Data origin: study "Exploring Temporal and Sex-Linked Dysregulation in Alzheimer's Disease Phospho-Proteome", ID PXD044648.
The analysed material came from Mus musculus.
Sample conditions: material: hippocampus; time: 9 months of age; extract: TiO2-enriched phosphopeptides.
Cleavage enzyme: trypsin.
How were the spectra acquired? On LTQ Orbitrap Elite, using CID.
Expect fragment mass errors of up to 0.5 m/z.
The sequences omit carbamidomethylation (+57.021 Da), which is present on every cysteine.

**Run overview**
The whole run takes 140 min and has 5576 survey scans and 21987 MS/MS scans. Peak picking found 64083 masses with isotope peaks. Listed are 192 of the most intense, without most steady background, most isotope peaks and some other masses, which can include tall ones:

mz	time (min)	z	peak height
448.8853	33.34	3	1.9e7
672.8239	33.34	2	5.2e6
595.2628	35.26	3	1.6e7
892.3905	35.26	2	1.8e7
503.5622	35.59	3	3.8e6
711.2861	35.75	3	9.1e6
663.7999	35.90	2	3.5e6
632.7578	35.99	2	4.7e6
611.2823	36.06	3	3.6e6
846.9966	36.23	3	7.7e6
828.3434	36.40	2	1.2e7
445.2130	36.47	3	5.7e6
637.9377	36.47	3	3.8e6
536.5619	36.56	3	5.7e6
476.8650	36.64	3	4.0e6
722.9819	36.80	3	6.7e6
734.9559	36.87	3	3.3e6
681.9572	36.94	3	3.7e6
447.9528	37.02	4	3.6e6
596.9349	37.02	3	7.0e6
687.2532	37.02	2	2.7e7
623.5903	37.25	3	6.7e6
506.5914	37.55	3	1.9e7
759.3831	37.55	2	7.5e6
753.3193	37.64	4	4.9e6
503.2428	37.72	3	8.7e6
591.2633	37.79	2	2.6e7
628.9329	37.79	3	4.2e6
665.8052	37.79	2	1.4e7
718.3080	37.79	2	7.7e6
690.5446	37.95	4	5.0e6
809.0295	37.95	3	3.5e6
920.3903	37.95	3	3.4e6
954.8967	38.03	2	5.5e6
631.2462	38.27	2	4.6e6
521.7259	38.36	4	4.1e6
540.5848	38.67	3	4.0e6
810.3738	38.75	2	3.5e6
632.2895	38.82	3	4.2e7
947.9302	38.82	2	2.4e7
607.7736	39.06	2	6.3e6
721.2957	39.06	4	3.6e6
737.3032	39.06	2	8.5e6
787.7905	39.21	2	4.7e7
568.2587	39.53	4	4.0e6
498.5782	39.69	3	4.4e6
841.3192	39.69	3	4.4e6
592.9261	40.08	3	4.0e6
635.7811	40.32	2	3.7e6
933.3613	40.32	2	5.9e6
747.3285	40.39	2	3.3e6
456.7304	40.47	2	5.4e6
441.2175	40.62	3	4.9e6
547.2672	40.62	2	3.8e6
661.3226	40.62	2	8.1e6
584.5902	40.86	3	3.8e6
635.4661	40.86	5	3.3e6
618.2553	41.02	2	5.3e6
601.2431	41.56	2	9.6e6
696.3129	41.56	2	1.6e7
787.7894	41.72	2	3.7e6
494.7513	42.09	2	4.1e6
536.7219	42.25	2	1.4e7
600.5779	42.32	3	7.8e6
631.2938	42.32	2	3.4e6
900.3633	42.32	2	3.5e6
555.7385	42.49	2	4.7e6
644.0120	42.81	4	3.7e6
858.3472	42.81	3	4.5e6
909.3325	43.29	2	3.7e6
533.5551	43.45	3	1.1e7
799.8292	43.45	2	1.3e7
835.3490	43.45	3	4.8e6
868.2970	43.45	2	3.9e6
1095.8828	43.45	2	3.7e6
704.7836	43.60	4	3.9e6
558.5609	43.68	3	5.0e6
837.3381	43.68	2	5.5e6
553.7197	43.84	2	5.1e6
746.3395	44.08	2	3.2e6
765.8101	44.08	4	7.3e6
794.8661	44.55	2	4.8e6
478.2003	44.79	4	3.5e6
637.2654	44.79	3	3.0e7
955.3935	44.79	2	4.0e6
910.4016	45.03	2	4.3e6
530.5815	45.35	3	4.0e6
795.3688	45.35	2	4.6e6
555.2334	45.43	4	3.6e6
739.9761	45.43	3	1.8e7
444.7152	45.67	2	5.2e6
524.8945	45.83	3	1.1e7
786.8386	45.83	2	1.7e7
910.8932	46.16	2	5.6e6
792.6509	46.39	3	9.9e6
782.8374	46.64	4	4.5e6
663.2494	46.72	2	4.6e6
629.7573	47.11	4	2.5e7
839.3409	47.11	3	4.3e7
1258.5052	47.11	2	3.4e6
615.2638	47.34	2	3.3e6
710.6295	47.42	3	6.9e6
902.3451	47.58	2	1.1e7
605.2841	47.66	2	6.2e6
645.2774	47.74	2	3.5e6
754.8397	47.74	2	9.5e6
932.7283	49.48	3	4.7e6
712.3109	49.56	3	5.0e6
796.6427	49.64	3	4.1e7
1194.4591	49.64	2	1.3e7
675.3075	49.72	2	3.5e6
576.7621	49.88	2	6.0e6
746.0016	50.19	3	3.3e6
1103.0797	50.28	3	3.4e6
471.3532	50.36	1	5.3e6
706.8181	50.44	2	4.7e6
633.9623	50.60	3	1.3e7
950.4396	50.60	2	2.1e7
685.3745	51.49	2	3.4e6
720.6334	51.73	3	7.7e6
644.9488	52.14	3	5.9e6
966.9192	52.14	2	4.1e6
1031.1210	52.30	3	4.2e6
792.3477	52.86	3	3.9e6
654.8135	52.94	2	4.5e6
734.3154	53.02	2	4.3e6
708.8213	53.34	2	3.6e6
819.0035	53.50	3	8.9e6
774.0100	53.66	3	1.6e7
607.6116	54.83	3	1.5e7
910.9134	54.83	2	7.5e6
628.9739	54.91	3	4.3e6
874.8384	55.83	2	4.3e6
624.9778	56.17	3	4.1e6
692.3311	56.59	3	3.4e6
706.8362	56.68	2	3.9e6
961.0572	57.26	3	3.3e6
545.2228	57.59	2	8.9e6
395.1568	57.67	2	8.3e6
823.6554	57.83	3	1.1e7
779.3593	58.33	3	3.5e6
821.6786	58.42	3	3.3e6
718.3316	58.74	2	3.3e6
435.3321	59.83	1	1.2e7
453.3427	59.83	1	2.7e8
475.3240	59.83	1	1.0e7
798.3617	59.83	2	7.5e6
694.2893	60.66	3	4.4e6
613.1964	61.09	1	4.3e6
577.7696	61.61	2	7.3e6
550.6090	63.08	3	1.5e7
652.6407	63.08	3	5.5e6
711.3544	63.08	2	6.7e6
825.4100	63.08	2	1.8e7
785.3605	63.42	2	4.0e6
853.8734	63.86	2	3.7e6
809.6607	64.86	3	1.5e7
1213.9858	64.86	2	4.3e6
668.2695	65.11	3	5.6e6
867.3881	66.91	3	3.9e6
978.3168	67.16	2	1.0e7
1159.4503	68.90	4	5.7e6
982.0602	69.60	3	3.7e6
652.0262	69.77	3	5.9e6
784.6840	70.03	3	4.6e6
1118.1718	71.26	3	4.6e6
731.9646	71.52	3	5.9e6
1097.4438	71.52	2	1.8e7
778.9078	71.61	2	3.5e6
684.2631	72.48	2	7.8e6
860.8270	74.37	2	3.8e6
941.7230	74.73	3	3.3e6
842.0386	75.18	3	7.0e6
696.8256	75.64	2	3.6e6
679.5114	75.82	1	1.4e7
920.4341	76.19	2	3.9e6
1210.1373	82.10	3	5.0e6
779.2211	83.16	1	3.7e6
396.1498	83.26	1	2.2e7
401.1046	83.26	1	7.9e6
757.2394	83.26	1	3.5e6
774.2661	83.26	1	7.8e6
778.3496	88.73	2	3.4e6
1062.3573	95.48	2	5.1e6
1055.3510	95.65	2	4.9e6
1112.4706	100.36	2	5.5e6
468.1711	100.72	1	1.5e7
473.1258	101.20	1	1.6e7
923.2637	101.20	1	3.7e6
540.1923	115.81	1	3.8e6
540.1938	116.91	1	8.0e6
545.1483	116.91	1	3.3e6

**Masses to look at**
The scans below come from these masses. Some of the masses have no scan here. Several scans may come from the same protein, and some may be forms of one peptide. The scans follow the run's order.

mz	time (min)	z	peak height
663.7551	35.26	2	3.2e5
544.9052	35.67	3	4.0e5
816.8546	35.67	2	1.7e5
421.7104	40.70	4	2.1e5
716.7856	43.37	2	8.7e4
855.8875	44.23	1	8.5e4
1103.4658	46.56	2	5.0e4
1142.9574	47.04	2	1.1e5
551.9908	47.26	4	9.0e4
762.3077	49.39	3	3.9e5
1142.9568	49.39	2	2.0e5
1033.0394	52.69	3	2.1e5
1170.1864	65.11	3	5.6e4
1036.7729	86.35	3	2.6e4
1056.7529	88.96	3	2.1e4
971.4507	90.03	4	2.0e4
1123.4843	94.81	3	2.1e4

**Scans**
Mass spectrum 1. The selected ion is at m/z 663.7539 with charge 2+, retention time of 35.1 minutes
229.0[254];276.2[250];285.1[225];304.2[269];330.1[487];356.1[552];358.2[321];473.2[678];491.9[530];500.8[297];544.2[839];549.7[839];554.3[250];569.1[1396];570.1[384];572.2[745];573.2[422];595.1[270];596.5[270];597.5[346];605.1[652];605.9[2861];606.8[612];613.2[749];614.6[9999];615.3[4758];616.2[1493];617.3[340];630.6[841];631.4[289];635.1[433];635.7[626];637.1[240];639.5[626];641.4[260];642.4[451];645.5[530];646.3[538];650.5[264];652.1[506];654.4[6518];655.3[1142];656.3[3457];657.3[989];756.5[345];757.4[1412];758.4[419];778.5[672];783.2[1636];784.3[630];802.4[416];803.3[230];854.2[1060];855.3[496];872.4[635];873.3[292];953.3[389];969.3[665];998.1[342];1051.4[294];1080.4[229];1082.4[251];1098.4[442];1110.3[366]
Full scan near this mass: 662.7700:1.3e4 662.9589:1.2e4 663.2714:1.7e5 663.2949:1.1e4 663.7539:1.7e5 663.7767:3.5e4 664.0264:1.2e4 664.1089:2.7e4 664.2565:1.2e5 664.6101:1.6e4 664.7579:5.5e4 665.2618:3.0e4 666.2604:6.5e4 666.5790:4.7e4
Matched peaks:
y2 +EK: 276.2
y5 +PNE: 616.2
y6 +S(ph): 783.2
y7 +A: 854.2
y8 +D: 969.3
y9 +E: 1098.4
y9++: 549.7
b3 +LDE: 358.2
b4 +D: 473.2
b5 +A: 544.2
b9: 1051.4
y9-H2O: 1080.4
b6-H3PO4: 613.2
b9-H3PO4: 953.3
b10-H3PO4: 1082.4
a3: 330.1
p-H3PO4++: 614.6
p-H2O++: 654.4
y5 iso1: 617.3
y6 iso1: 784.3
y7 iso1: 855.3
Best hit: LDEDAS(ph)PNEEK
Match probability: 0.90

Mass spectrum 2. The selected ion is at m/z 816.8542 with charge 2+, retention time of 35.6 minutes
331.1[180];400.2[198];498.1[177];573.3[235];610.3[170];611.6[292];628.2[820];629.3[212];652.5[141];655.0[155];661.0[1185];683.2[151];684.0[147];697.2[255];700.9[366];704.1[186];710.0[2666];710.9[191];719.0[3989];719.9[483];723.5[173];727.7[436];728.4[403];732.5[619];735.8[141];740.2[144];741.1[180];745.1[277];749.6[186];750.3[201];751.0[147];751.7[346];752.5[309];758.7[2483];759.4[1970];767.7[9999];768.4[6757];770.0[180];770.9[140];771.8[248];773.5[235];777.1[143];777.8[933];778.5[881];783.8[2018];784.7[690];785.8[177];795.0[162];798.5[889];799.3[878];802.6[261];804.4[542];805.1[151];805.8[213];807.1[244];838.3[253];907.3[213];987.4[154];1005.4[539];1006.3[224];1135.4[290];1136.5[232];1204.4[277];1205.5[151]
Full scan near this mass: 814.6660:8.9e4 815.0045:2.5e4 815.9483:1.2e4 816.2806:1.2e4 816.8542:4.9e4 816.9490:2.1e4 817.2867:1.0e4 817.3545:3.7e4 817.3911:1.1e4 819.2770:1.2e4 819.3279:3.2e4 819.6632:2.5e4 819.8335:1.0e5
Matched peaks:
y7: 838.3
y8 +S(ph): 1005.4
y12++: 710.0
b6: 628.2
y8-H3PO4: 907.3
y12-H3PO4++: 661.0
b7-H3PO4: 697.2
b11-H3PO4: 1204.4
p-H3PO4++: 767.7
b6 iso1: 629.3
y8 iso1: 1006.3
b11-H3PO4 iso1: 1205.5
Best hit: VDGKLDS(ph)PSRS(ph)PSK
Match probability: 0.80
Next best: VDGKLDS(ph)PS(ph)RSPSK [0.10]; VDGKLDS(ph)PSRSPS(ph)K [0.05]
The peaks do not settle the modification site.

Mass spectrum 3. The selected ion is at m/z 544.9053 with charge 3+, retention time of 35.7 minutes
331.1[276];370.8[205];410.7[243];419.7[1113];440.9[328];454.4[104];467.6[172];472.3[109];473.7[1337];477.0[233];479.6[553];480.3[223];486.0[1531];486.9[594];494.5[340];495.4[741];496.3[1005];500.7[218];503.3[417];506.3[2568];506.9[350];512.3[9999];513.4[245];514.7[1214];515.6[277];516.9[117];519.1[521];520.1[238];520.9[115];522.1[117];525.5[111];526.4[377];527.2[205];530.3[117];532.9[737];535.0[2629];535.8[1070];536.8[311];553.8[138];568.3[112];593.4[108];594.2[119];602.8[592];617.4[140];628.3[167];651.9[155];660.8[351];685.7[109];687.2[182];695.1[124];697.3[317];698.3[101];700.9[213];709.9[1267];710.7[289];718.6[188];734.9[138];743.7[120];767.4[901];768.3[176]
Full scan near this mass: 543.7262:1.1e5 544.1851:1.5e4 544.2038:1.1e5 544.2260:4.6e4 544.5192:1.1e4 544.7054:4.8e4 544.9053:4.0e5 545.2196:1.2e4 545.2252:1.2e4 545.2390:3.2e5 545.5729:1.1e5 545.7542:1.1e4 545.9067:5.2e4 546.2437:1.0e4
Matched peaks:
y3 +PSK: 331.1
y7++: 419.7
y8++ +S(ph): 503.3
y12++: 709.9
y12+++: 473.7
y13++ +D: 767.4
y12-H3PO4++: 660.8
b7-H3PO4: 697.3
b11-H3PO4++: 602.8
b5-NH3 or b13+++: 496.3
p-H3PO4+++: 512.3
b7-H3PO4 iso1: 698.3
Best hit: VDGKLDS(ph)PSRS(ph)PSK
Match probability: 0.75
Next best: VDGKLDS(ph)PS(ph)RSPSK [0.15]
The peaks do not settle the modification site.

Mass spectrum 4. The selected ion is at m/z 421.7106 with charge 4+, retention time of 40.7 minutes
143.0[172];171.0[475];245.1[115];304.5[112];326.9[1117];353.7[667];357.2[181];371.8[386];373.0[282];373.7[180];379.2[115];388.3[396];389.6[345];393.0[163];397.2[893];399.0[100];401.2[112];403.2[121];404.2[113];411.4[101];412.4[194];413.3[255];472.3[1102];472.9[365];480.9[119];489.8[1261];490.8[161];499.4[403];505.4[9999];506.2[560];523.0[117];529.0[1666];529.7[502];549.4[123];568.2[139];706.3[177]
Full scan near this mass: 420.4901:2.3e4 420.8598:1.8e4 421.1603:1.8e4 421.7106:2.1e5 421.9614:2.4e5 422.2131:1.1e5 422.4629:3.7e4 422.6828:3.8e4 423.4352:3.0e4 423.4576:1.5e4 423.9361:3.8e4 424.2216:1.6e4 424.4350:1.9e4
Matched peaks:
y9++: 489.8
y9+++: 326.9
y13+++: 505.4
y14+++ +A: 529.0
b2 +VA: 171.0
y5-NH3 or y12+++: 472.3
p-H3PO4++++: 397.2
Best hit: VAVVRT(ph)PPKS(ph)PSASK
Match probability: 0.70
Next best: VAVVRT(ph)PPKSPSAS(ph)K [0.05]
The peaks do not settle the modification site.

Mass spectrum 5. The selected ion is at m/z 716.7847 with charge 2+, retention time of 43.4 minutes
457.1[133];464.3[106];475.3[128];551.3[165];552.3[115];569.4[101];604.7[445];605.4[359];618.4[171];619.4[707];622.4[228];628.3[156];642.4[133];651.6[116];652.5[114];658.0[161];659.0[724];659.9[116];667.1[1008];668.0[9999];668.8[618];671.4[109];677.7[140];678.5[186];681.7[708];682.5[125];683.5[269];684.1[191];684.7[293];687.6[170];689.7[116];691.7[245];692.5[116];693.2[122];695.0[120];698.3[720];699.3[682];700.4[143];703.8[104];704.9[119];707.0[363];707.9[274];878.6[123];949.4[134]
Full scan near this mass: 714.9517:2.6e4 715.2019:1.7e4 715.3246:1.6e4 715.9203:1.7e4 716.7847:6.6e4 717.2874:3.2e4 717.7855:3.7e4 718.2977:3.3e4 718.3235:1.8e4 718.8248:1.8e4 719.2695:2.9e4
Matched peaks:
y6: 622.4
y11++: 604.7
b6: 698.3
p-H3PO4++: 668.0
Best hit: GS(ph)PCDTLASSTEK
Match probability: 0.90

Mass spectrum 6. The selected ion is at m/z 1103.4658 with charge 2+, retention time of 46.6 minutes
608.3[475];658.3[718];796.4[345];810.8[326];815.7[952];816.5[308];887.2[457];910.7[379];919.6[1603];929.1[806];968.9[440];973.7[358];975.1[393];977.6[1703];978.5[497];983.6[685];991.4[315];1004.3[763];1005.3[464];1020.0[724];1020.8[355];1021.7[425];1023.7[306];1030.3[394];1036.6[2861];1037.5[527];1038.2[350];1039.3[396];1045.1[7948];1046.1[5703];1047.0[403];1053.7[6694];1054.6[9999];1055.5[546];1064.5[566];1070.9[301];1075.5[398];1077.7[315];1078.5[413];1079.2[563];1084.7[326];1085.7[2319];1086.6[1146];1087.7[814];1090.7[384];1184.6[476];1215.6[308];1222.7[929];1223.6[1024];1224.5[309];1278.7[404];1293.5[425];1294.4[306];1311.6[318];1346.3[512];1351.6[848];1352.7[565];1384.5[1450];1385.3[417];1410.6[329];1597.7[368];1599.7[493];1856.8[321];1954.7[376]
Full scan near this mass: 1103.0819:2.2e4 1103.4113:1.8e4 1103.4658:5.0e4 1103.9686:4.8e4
Matched peaks:
y8: 658.3
y11 +ASS(ph): 983.6
y17: 1597.7
y21++: 977.6
b6: 608.3
b8 +TS: 796.4
b12: 1222.7
b13 +A: 1293.5
y13-H3PO4: 1085.7
y15-H3PO4: 1311.6
b11-H2O: 1075.5
p-H3PO4++: 1053.7
y13-H3PO4 iso1: 1086.6
b13 iso1: 1294.4
Best hit: NHPGSDTSPEAEASS(ph)GGGGVALK as its M+1 isotope
Match probability: 0.45
Next best: NHPGSDTSPEAEAS(ph)SGGGGVALK as its M+1 isotope [0.25]; N(deam)HPGSDTSPEAEAS(ph)SGGGGVALK [0.15]

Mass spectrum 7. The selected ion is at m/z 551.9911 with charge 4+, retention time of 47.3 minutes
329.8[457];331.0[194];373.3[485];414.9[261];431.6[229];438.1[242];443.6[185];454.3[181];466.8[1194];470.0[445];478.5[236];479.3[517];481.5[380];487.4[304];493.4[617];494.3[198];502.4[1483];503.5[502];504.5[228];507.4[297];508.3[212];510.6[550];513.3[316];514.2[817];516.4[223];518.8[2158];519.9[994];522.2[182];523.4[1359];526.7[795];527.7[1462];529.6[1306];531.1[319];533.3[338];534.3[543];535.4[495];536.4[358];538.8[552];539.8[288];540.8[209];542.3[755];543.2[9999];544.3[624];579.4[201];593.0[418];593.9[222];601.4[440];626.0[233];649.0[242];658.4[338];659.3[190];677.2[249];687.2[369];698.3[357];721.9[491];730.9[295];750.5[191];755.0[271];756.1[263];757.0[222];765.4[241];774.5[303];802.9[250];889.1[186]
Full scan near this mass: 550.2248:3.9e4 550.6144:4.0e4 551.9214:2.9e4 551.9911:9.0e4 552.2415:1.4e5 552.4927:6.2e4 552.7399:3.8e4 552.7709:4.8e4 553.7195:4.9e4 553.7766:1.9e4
Matched peaks:
y7: 601.4
y8 +G: 658.4
y13-H2O++ or b10-H2O++: 543.2
p-H3PO4++++: 527.7
y8 iso1: 659.3
Best hit: NHPGSDTS(ph)PEAEASSGGGGVALK
Match probability: 0.75
Next best: NHPGSDT(ph)SPEAEASSGGGGVALK [0.15]; NHPGS(ph)DTSPEAEASSGGGGVALK [0.05]
The peaks do not settle the modification site.

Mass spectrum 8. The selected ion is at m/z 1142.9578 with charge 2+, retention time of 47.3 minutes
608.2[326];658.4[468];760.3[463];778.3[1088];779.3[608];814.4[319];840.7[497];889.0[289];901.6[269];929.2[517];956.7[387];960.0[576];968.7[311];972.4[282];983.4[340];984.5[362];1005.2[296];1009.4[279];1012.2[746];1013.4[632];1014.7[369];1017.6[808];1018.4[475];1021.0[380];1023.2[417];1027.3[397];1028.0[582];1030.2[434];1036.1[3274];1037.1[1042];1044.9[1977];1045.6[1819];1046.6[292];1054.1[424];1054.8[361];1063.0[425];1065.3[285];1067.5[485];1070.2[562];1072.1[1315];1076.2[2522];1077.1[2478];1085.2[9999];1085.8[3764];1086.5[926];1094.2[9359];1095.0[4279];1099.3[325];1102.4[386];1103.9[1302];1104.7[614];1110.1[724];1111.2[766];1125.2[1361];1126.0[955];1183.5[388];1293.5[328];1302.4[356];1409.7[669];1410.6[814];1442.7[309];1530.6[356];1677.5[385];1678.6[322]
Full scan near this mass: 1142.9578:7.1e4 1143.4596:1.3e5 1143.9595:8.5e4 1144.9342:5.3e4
Matched peaks:
y8: 658.4
y11 +AS(ph)S: 983.4
y13 +AE: 1183.5
y15 +PE: 1409.7
y17 +TS(ph): 1677.5
y21++: 1017.6
y22++ +H: 1085.8
b6: 608.2
b10: 1102.4
b12 +AE: 1302.4
y10-H3PO4: 814.4
y12-H3PO4: 1014.7
b8-H3PO4: 778.3
b22-H3PO4++: 1021.0
p-H3PO4++: 1094.2
b8-H3PO4 iso1: 779.3
y17 iso1: 1678.6
Best hit: NHPGSDTS(ph)PEAEAS(ph)SGGGGVALK
Match probability: 0.45
Next best: NHPGSDTS(ph)PEAEASS(ph)GGGGVALK [0.35]; NHPGSDT(ph)SPEAEAS(ph)SGGGGVALK [0.05]
The peaks do not settle the modification site.

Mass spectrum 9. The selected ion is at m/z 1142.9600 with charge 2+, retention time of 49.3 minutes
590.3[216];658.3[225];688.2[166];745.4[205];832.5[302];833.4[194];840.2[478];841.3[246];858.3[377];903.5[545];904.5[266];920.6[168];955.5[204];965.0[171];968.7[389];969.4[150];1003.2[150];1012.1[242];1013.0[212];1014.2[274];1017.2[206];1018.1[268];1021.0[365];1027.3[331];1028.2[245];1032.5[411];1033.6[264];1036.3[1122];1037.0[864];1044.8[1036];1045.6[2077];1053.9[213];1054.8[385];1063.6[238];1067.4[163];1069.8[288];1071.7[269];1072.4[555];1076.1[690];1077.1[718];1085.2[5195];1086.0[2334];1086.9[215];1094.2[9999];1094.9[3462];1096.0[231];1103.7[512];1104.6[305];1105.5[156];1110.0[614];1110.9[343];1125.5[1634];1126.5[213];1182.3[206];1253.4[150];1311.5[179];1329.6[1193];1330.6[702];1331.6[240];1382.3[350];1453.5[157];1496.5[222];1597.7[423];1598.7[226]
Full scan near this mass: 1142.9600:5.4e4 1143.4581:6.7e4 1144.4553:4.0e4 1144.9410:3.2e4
Matched peaks:
y8: 658.3
y9 +S: 745.4
y10 +S: 832.5
y11 +A: 903.5
y12 +E: 1032.5
y15 +PEA: 1329.6
y17 +TS(ph): 1597.7
b6: 688.2
b10: 1182.3
b11 +A: 1253.4
b12 +E: 1382.3
b13 +A: 1453.5
y22-H3PO4++: 1037.0
b6-H3PO4: 590.3
b8-H3PO4: 858.3
b9-NH3: 1036.3
b22-H3PO4++: 1021.0
p-H3PO4++: 1094.2
y10 iso1: 833.4
y11 iso1: 904.5
y12 iso1: 1033.6
y15 iso1: 1330.6
y17 iso1: 1598.7
Best hit: NHPGS(ph)DTS(ph)PEAEASSGGGGVALK
Match probability: 0.90

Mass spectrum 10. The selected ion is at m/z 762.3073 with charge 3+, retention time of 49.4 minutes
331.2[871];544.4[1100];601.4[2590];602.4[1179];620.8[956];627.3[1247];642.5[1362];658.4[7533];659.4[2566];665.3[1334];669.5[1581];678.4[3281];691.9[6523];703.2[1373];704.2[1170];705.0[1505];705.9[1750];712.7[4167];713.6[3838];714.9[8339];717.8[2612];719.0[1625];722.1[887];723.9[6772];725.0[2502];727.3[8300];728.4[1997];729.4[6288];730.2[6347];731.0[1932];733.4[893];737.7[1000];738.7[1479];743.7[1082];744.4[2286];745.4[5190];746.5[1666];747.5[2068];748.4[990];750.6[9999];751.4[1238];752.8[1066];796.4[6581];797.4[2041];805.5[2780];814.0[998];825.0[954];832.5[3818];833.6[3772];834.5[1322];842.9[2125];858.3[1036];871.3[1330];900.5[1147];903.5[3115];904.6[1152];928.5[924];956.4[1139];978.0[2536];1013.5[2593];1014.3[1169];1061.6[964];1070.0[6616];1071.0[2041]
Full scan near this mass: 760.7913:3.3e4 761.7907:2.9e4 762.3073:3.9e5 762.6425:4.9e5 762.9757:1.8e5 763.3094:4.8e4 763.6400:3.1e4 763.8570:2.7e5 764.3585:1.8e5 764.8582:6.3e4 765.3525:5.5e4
The same neutral mass as scan 9, at another charge and at about the same time. Recurring here: that scan's y8, y9, y10 and y11.
Matched peaks:
y3 +ALK: 331.2
y6 +GGV: 544.4
y7 +G: 601.4
y8 +G: 658.4
y9 +S: 745.4
y10 +S: 832.5
y11 +A: 903.5
y15++: 665.3
b8: 956.4
b11++ +PEA: 627.3
b12++ +E: 691.9
b13++ +A: 727.3
b16++ +SSG: 842.9
b17++ +G: 871.3
b19++ +GG: 928.5
b20++ +V: 978.0
b21++ +A: 1013.5
b22++ +L: 1070.0
y17-H3PO4++: 750.6
b8-H3PO4: 858.3
b13-H3PO4++: 678.4
b15-H2O++: 805.5
p-H3PO4+++: 729.4
y7 iso1: 602.4
y8 iso1: 659.4
y9 iso1: 746.5
y11 iso1: 904.6
Best hit: NHPGS(ph)DTS(ph)PEAEASSGGGGVALK
Match probability: 0.65
Next best: NHPGSDT(ph)S(ph)PEAEASSGGGGVALK [0.25]; NHPGS(ph)DT(ph)SPEAEASSGGGGVALK [0.10]
The peaks do not settle the modification site.

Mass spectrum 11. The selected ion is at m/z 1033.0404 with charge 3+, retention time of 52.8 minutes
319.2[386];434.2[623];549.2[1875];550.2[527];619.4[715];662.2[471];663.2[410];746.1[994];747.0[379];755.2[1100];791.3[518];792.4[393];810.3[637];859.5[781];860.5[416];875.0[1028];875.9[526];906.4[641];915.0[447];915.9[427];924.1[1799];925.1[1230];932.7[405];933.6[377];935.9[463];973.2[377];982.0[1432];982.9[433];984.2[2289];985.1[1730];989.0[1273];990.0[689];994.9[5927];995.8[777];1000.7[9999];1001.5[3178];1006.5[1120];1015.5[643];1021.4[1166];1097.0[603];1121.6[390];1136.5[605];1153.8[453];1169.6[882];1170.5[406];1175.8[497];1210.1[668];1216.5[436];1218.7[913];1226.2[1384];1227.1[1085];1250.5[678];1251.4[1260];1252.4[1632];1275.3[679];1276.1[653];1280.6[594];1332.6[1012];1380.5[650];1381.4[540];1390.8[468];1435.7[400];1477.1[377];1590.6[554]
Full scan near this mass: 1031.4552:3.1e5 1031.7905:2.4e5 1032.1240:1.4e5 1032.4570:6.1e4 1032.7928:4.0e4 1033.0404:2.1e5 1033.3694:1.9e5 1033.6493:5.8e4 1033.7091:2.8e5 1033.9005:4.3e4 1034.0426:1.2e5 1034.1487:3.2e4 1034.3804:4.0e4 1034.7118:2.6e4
Matched peaks:
y3 +GDK: 319.2
y4 +D: 434.2
y5 +D: 549.2
y7 +EI: 791.3
y8 +D: 906.4
y9 +D: 1021.4
y10 +D: 1136.5
y11 +D: 1251.4
y12 +E: 1380.5
y13++ +Q: 755.2
y17++: 989.0
y26+++: 994.9
b6: 619.4
b9 +EEE: 1006.5
b10 +D: 1121.6
b11 +E: 1250.5
b21++: 1218.7
b23++ +ID: 1332.6
y22-H2O++: 1280.6
b15-H3PO4++: 810.3
b16-H3PO4++: 875.0
b16-H2O++: 915.0
b21-H3PO4++: 1169.6
b22-H3PO4++: 1226.2
b16++ or y16++: 924.1
p-H3PO4+++: 1000.7
y5 iso1: 550.2
y12 iso1: 1381.4
Best hit: DLGHPVEEEDES(ph)GDQEDDDDEIDDGDK
Match probability: 0.99

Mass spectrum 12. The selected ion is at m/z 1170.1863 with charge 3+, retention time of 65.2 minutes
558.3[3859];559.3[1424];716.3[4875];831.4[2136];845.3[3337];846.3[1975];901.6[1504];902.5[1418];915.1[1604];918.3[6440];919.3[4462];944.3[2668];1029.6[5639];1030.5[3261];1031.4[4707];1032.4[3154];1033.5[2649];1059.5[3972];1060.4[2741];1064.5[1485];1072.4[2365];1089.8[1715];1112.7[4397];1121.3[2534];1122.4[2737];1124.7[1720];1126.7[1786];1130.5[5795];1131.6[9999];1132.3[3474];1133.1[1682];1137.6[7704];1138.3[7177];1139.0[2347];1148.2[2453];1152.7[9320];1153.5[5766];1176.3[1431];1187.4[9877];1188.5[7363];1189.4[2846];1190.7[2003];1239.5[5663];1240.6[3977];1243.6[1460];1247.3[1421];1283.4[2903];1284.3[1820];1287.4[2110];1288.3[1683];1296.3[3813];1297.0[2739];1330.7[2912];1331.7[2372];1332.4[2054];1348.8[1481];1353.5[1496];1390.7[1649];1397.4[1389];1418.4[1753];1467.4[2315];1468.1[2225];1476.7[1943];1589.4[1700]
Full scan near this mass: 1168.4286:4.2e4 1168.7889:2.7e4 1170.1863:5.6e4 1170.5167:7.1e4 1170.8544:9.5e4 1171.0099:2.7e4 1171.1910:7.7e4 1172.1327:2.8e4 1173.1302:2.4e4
Matched peaks:
y5: 558.3
y7 +GT: 716.3
y8 +D: 831.4
y9 +S: 918.3
y10 +I: 1031.4
y11 +V: 1130.5
y12 +I: 1243.6
y13 +S: 1330.7
y20++: 1029.6
y25++: 1332.4
b7: 845.3
b8 +V: 944.3
b9 +D: 1059.5
b10 +Q: 1187.4
b19++: 1089.8
b22++ +SIV: 1239.5
b23++ +I: 1296.3
b25++ +SD: 1397.4
b12-H3PO4: 1353.5
b23-H3PO4++: 1247.3
y22-H3PO4++ or y21++: 1112.7
y24++ or y25-H3PO4++: 1283.4
p-H3PO4+++: 1137.6
y5 iso1: 559.3
b7 iso1: 846.3
y9 iso1: 919.3
y10 iso1: 1032.4
b9 iso1: 1060.4
b10 iso1: 1188.5
y13 iso1: 1331.7
Best hit: REESPMDVDQPS(ph)PSAQDTQSIVISDGTPQGEK
Match probability: 0.85

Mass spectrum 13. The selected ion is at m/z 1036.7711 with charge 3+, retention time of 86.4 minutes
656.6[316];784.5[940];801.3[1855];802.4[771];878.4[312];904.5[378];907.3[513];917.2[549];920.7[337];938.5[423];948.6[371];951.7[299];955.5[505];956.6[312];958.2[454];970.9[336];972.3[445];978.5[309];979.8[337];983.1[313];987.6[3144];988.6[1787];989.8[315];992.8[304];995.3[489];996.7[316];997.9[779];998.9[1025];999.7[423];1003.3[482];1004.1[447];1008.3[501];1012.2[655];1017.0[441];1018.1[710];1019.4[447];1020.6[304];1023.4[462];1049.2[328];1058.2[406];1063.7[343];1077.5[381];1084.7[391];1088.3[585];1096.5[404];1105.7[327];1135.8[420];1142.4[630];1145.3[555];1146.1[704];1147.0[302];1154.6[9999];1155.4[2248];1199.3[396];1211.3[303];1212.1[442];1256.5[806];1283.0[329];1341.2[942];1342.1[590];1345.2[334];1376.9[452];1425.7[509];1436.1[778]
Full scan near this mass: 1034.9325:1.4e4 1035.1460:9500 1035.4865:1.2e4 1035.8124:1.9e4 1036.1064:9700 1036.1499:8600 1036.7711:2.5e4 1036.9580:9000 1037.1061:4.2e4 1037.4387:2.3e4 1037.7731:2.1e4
Matched peaks:
y16++: 955.5
y17++ +S: 998.9
y20++ +PDV: 1154.6
y23++ +PYI: 1341.2
b7: 801.3
b15-H3PO4++ or b7-NH3: 784.5
b7 iso1: 802.4
Best hit: NLEAPYIPDVSS(ph)PSDTSNFDVDDDM(ox)LR
Match probability: 0.40
Next best: NLEAPYIPDVSSPSDTS(ph)NFDVDDDM(ox)LR [0.30]; NLEAPYIPDVSSPSDT(ph)SNFDVDDDM(ox)LR [0.10]; NLEAPYIPDVSSPS(ph)DTSNFDVDDDM(ox)LR [0.05]
The peaks do not settle the modification site.

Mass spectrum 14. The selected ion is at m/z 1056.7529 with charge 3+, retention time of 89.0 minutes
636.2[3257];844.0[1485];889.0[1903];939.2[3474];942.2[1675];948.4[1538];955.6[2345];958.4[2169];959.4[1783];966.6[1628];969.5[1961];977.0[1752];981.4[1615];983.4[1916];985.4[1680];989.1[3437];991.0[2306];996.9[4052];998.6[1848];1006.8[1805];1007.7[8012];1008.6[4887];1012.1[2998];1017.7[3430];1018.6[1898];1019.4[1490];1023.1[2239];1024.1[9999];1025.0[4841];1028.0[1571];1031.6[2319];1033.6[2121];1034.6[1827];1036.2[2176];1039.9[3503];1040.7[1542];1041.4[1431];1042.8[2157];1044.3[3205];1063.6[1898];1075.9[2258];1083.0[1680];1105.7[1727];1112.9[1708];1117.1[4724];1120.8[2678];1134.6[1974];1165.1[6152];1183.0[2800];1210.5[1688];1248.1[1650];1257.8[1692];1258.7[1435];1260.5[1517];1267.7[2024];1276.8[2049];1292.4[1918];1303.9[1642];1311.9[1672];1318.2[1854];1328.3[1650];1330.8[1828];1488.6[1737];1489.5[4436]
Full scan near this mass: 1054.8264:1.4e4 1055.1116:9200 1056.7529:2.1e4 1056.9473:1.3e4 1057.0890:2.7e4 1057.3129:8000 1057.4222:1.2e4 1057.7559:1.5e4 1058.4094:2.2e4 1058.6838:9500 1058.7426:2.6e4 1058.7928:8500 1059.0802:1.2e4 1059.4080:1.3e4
Matched peaks: none made
Best hit: none found

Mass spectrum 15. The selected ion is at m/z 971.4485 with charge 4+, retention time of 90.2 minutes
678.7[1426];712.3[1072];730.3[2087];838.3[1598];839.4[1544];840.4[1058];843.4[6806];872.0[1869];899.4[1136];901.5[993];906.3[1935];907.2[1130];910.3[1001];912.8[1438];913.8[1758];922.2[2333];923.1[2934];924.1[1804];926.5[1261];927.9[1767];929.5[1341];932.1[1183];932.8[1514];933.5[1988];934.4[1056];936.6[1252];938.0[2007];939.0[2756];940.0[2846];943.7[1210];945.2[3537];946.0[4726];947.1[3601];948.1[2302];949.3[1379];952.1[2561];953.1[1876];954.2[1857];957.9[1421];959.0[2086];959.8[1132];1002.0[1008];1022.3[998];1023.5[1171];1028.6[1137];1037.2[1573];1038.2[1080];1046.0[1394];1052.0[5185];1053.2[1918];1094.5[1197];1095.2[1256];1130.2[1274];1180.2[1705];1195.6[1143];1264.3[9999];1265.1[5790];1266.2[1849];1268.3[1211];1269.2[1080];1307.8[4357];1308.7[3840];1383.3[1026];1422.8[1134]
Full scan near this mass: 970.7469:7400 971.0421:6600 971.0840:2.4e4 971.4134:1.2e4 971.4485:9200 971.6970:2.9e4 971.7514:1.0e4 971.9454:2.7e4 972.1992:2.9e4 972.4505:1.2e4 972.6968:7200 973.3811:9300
Matched peaks:
y18++: 1002.0
y22++: 1180.2
y24++ +PA: 1264.3
y24+++: 843.4
y25++ +S: 1307.8
b6: 730.3
b6-H2O: 712.3
b9-H2O: 1023.5
Best hit: QEESQQPLTDLSPAGVTVLGAFGDS(ph)PTPTPDHEEPR
Match probability: 0.45
Next best: QEESQQPLTDLSPAGVTVLGAFGDSPT(ph)PTPDHEEPR [0.20]; QEESQQPLTDLSPAGVTVLGAFGDSPTPT(ph)PDHEEPR [0.20]
The peaks do not settle the modification site.

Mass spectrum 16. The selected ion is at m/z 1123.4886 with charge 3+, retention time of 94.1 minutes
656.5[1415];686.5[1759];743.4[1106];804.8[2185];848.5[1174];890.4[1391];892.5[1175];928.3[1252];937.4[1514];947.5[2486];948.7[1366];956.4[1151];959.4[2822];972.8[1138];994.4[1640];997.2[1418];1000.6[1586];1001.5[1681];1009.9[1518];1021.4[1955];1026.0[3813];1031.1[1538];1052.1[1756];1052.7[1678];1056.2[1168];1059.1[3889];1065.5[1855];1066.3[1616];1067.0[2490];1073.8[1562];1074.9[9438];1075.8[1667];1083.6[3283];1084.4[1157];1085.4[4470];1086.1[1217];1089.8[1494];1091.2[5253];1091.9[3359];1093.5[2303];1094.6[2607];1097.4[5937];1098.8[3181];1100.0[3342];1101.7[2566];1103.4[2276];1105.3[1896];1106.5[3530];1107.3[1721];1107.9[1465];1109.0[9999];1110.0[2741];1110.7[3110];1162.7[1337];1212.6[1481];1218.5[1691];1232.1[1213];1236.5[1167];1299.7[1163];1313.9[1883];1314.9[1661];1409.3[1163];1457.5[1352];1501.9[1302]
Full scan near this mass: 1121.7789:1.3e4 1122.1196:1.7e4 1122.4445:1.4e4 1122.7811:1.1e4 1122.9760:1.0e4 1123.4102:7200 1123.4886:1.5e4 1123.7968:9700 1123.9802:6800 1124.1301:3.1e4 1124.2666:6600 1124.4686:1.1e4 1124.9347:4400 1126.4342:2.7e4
Matched peaks: none made
Best hit: unknown

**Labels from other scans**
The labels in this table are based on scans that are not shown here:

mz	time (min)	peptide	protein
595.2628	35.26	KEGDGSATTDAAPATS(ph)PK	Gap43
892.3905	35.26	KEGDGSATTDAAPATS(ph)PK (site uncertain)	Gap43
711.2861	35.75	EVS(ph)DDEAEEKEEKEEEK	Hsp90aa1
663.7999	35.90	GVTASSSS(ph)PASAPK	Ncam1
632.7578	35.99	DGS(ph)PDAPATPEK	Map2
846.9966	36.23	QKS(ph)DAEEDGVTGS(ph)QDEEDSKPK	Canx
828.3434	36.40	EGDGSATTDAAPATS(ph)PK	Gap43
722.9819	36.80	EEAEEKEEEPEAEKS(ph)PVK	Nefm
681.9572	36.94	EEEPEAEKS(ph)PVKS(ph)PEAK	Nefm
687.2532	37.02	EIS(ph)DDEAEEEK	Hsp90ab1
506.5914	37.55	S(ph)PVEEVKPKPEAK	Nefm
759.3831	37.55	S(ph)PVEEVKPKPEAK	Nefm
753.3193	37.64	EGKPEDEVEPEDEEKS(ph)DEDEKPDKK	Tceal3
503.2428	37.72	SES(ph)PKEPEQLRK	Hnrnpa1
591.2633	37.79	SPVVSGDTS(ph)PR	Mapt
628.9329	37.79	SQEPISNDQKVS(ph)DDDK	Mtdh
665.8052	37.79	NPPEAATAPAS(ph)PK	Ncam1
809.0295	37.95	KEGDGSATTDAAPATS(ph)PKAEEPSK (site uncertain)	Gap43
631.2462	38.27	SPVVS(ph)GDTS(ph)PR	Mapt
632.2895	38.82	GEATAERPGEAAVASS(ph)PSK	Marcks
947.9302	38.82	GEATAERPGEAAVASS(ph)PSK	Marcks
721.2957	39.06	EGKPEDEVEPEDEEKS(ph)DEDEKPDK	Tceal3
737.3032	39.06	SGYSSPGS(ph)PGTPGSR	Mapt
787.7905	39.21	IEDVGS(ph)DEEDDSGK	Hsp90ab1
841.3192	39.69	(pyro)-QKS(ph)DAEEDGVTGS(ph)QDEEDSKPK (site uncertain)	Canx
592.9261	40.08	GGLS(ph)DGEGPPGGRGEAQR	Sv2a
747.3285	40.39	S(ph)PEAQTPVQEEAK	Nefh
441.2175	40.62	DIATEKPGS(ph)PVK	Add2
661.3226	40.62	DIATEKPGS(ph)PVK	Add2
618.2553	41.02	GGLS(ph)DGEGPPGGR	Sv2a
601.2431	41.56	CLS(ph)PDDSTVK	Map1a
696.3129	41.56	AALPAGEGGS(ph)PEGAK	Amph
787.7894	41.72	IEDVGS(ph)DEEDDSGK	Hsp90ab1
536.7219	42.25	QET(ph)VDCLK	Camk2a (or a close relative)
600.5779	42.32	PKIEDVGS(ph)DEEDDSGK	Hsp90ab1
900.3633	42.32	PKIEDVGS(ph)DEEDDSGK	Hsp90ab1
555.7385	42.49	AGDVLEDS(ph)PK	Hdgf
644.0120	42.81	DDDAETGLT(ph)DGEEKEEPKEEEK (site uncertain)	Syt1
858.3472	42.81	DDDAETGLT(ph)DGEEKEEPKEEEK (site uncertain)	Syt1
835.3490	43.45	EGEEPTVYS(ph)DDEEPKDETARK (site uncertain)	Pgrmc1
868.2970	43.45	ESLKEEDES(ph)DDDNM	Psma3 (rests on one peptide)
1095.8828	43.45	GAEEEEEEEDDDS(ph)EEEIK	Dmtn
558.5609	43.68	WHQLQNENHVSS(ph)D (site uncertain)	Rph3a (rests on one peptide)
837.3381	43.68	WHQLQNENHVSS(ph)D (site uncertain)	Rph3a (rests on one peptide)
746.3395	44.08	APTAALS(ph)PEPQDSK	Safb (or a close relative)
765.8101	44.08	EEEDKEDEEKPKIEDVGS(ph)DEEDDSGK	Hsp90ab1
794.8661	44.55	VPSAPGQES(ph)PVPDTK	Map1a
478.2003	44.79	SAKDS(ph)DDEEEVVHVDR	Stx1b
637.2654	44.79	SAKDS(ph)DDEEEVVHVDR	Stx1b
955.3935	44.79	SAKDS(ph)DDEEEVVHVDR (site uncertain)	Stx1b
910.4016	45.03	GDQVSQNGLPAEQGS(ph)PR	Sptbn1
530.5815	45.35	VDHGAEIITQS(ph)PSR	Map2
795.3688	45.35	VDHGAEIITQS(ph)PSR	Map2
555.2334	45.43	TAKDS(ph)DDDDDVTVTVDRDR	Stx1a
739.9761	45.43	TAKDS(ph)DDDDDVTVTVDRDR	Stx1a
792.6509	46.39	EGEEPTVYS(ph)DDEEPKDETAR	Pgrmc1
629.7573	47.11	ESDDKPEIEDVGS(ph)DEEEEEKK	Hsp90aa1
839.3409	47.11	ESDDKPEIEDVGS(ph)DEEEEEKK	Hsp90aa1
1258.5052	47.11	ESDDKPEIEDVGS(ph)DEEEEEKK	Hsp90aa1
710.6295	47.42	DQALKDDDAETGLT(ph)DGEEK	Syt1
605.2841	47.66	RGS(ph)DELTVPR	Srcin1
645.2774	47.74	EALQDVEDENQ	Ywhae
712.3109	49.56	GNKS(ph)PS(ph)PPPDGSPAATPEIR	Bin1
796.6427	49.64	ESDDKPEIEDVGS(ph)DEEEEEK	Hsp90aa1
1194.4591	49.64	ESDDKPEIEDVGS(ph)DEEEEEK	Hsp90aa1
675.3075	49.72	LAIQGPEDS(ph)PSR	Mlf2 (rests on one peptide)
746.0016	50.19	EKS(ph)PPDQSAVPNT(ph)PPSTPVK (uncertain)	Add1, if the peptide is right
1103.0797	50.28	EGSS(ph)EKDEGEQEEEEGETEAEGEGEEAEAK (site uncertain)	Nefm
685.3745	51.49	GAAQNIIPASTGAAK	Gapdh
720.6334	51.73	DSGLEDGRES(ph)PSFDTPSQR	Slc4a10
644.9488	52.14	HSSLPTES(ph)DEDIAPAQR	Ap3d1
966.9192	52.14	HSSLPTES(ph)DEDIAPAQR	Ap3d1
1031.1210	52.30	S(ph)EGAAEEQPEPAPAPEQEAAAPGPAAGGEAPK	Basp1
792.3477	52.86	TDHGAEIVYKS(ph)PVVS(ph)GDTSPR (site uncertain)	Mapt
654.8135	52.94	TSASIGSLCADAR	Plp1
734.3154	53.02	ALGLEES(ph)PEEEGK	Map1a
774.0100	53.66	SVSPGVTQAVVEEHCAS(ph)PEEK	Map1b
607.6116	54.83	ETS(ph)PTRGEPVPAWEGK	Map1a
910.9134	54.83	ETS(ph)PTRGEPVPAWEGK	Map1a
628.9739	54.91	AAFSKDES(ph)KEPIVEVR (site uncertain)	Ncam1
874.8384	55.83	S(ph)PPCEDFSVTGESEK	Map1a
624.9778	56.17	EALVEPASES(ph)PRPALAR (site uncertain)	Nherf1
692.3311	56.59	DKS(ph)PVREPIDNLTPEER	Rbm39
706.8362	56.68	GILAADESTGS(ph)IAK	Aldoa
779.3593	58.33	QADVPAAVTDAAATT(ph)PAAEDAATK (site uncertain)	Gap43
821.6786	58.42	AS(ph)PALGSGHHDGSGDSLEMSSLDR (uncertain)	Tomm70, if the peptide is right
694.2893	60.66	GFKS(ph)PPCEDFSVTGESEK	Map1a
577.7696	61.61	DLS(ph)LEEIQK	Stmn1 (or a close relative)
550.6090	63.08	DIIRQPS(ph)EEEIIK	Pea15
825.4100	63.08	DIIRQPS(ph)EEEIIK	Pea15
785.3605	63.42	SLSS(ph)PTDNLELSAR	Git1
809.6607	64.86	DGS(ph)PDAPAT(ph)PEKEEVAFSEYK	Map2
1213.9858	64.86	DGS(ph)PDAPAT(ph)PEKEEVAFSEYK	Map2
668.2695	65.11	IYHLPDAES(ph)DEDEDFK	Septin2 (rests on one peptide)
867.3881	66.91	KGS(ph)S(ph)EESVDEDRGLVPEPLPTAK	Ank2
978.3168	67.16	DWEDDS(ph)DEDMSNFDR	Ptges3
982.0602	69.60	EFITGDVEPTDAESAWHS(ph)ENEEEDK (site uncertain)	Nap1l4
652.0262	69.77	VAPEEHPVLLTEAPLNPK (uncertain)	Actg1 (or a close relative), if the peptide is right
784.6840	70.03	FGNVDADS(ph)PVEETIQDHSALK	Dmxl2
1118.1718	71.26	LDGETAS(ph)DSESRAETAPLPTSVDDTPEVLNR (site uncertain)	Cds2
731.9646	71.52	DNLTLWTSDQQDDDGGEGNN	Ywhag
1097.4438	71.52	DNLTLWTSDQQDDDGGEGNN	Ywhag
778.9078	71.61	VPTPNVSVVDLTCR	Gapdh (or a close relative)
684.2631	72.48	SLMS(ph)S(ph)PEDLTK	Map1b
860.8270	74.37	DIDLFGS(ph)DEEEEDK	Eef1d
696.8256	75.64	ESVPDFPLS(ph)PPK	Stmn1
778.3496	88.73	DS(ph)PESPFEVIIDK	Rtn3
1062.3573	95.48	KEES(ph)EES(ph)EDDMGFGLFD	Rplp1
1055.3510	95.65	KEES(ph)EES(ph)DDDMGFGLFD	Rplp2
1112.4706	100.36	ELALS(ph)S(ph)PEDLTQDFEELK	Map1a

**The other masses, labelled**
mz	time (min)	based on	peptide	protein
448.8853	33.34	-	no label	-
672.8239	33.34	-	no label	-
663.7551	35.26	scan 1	LDEDAS(ph)PNEEK	Klc2
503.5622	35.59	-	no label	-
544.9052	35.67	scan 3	VDGKLDS(ph)PSRS(ph)PSK (site uncertain)	C2cd2l
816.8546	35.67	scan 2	VDGKLDS(ph)PSRS(ph)PSK (site uncertain)	C2cd2l
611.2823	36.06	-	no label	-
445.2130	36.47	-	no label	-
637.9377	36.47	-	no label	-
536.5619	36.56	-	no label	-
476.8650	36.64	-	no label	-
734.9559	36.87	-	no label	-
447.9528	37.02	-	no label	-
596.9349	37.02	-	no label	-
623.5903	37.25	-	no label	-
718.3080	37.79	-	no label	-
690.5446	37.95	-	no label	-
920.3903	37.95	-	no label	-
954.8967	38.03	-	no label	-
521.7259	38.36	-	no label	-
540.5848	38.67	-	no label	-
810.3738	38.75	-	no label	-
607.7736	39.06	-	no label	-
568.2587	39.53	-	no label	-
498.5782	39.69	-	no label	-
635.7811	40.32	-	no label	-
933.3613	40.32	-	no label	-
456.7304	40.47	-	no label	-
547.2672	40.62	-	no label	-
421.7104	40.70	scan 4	VAVVRT(ph)PPKS(ph)PSASK (uncertain)	Mapt, if the peptide is right
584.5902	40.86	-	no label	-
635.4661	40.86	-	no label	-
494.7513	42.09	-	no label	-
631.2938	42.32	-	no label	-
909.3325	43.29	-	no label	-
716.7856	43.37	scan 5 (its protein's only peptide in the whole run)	GS(ph)PCDTLASSTEK	Ncoa1 (rests on one peptide)
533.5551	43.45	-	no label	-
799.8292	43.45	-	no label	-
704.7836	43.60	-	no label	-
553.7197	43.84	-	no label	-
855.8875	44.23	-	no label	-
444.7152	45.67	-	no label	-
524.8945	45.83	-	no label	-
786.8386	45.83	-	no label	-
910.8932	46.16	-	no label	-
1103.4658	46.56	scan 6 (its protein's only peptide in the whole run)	NHPGSDTSPEAEASS(ph)GGGGVALK as its M+1 isotope (modification uncertain)	Slc7a8 (rests on one peptide)
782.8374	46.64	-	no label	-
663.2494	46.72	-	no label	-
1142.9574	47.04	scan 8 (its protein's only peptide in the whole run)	NHPGSDTS(ph)PEAEAS(ph)SGGGGVALK (site uncertain)	Slc7a8 (rests on one peptide)
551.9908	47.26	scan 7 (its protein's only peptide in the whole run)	NHPGSDTS(ph)PEAEASSGGGGVALK (site uncertain)	Slc7a8 (rests on one peptide)
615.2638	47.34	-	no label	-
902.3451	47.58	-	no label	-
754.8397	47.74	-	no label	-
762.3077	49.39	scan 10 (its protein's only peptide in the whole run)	NHPGS(ph)DTS(ph)PEAEASSGGGGVALK (site uncertain)	Slc7a8 (rests on one peptide)
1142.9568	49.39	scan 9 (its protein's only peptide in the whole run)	NHPGS(ph)DTS(ph)PEAEASSGGGGVALK	Slc7a8 (rests on one peptide)
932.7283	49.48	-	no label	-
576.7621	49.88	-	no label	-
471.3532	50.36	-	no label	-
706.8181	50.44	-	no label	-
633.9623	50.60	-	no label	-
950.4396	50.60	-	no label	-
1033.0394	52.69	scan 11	DLGHPVEEEDES(ph)GDQEDDDDEIDDGDK	Uso1
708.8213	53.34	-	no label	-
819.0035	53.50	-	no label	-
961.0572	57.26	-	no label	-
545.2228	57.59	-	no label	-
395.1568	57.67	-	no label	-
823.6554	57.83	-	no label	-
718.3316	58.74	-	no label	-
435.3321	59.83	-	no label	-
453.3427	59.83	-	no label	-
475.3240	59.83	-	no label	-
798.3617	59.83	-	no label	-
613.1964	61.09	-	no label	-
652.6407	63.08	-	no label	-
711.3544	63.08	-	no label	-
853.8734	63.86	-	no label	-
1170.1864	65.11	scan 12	REESPMDVDQPS(ph)PSAQDTQSIVISDGTPQGEK	Huwe1
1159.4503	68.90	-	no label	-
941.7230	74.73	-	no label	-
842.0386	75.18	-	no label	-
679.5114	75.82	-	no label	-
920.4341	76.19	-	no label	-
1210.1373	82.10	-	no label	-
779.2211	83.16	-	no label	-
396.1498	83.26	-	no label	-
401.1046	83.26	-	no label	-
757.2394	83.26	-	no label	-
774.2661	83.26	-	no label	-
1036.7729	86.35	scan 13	NLEAPYIPDVSS(ph)PSDTSNFDVDDDM(ox)LR (site uncertain)	Cdc42bpb
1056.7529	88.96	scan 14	no label	-
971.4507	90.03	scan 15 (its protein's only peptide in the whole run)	QEESQQPLTDLSPAGVTVLGAFGDS(ph)PTPTPDHEEPR (site uncertain)	Pianp (rests on one peptide)
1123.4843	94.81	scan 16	no label	-
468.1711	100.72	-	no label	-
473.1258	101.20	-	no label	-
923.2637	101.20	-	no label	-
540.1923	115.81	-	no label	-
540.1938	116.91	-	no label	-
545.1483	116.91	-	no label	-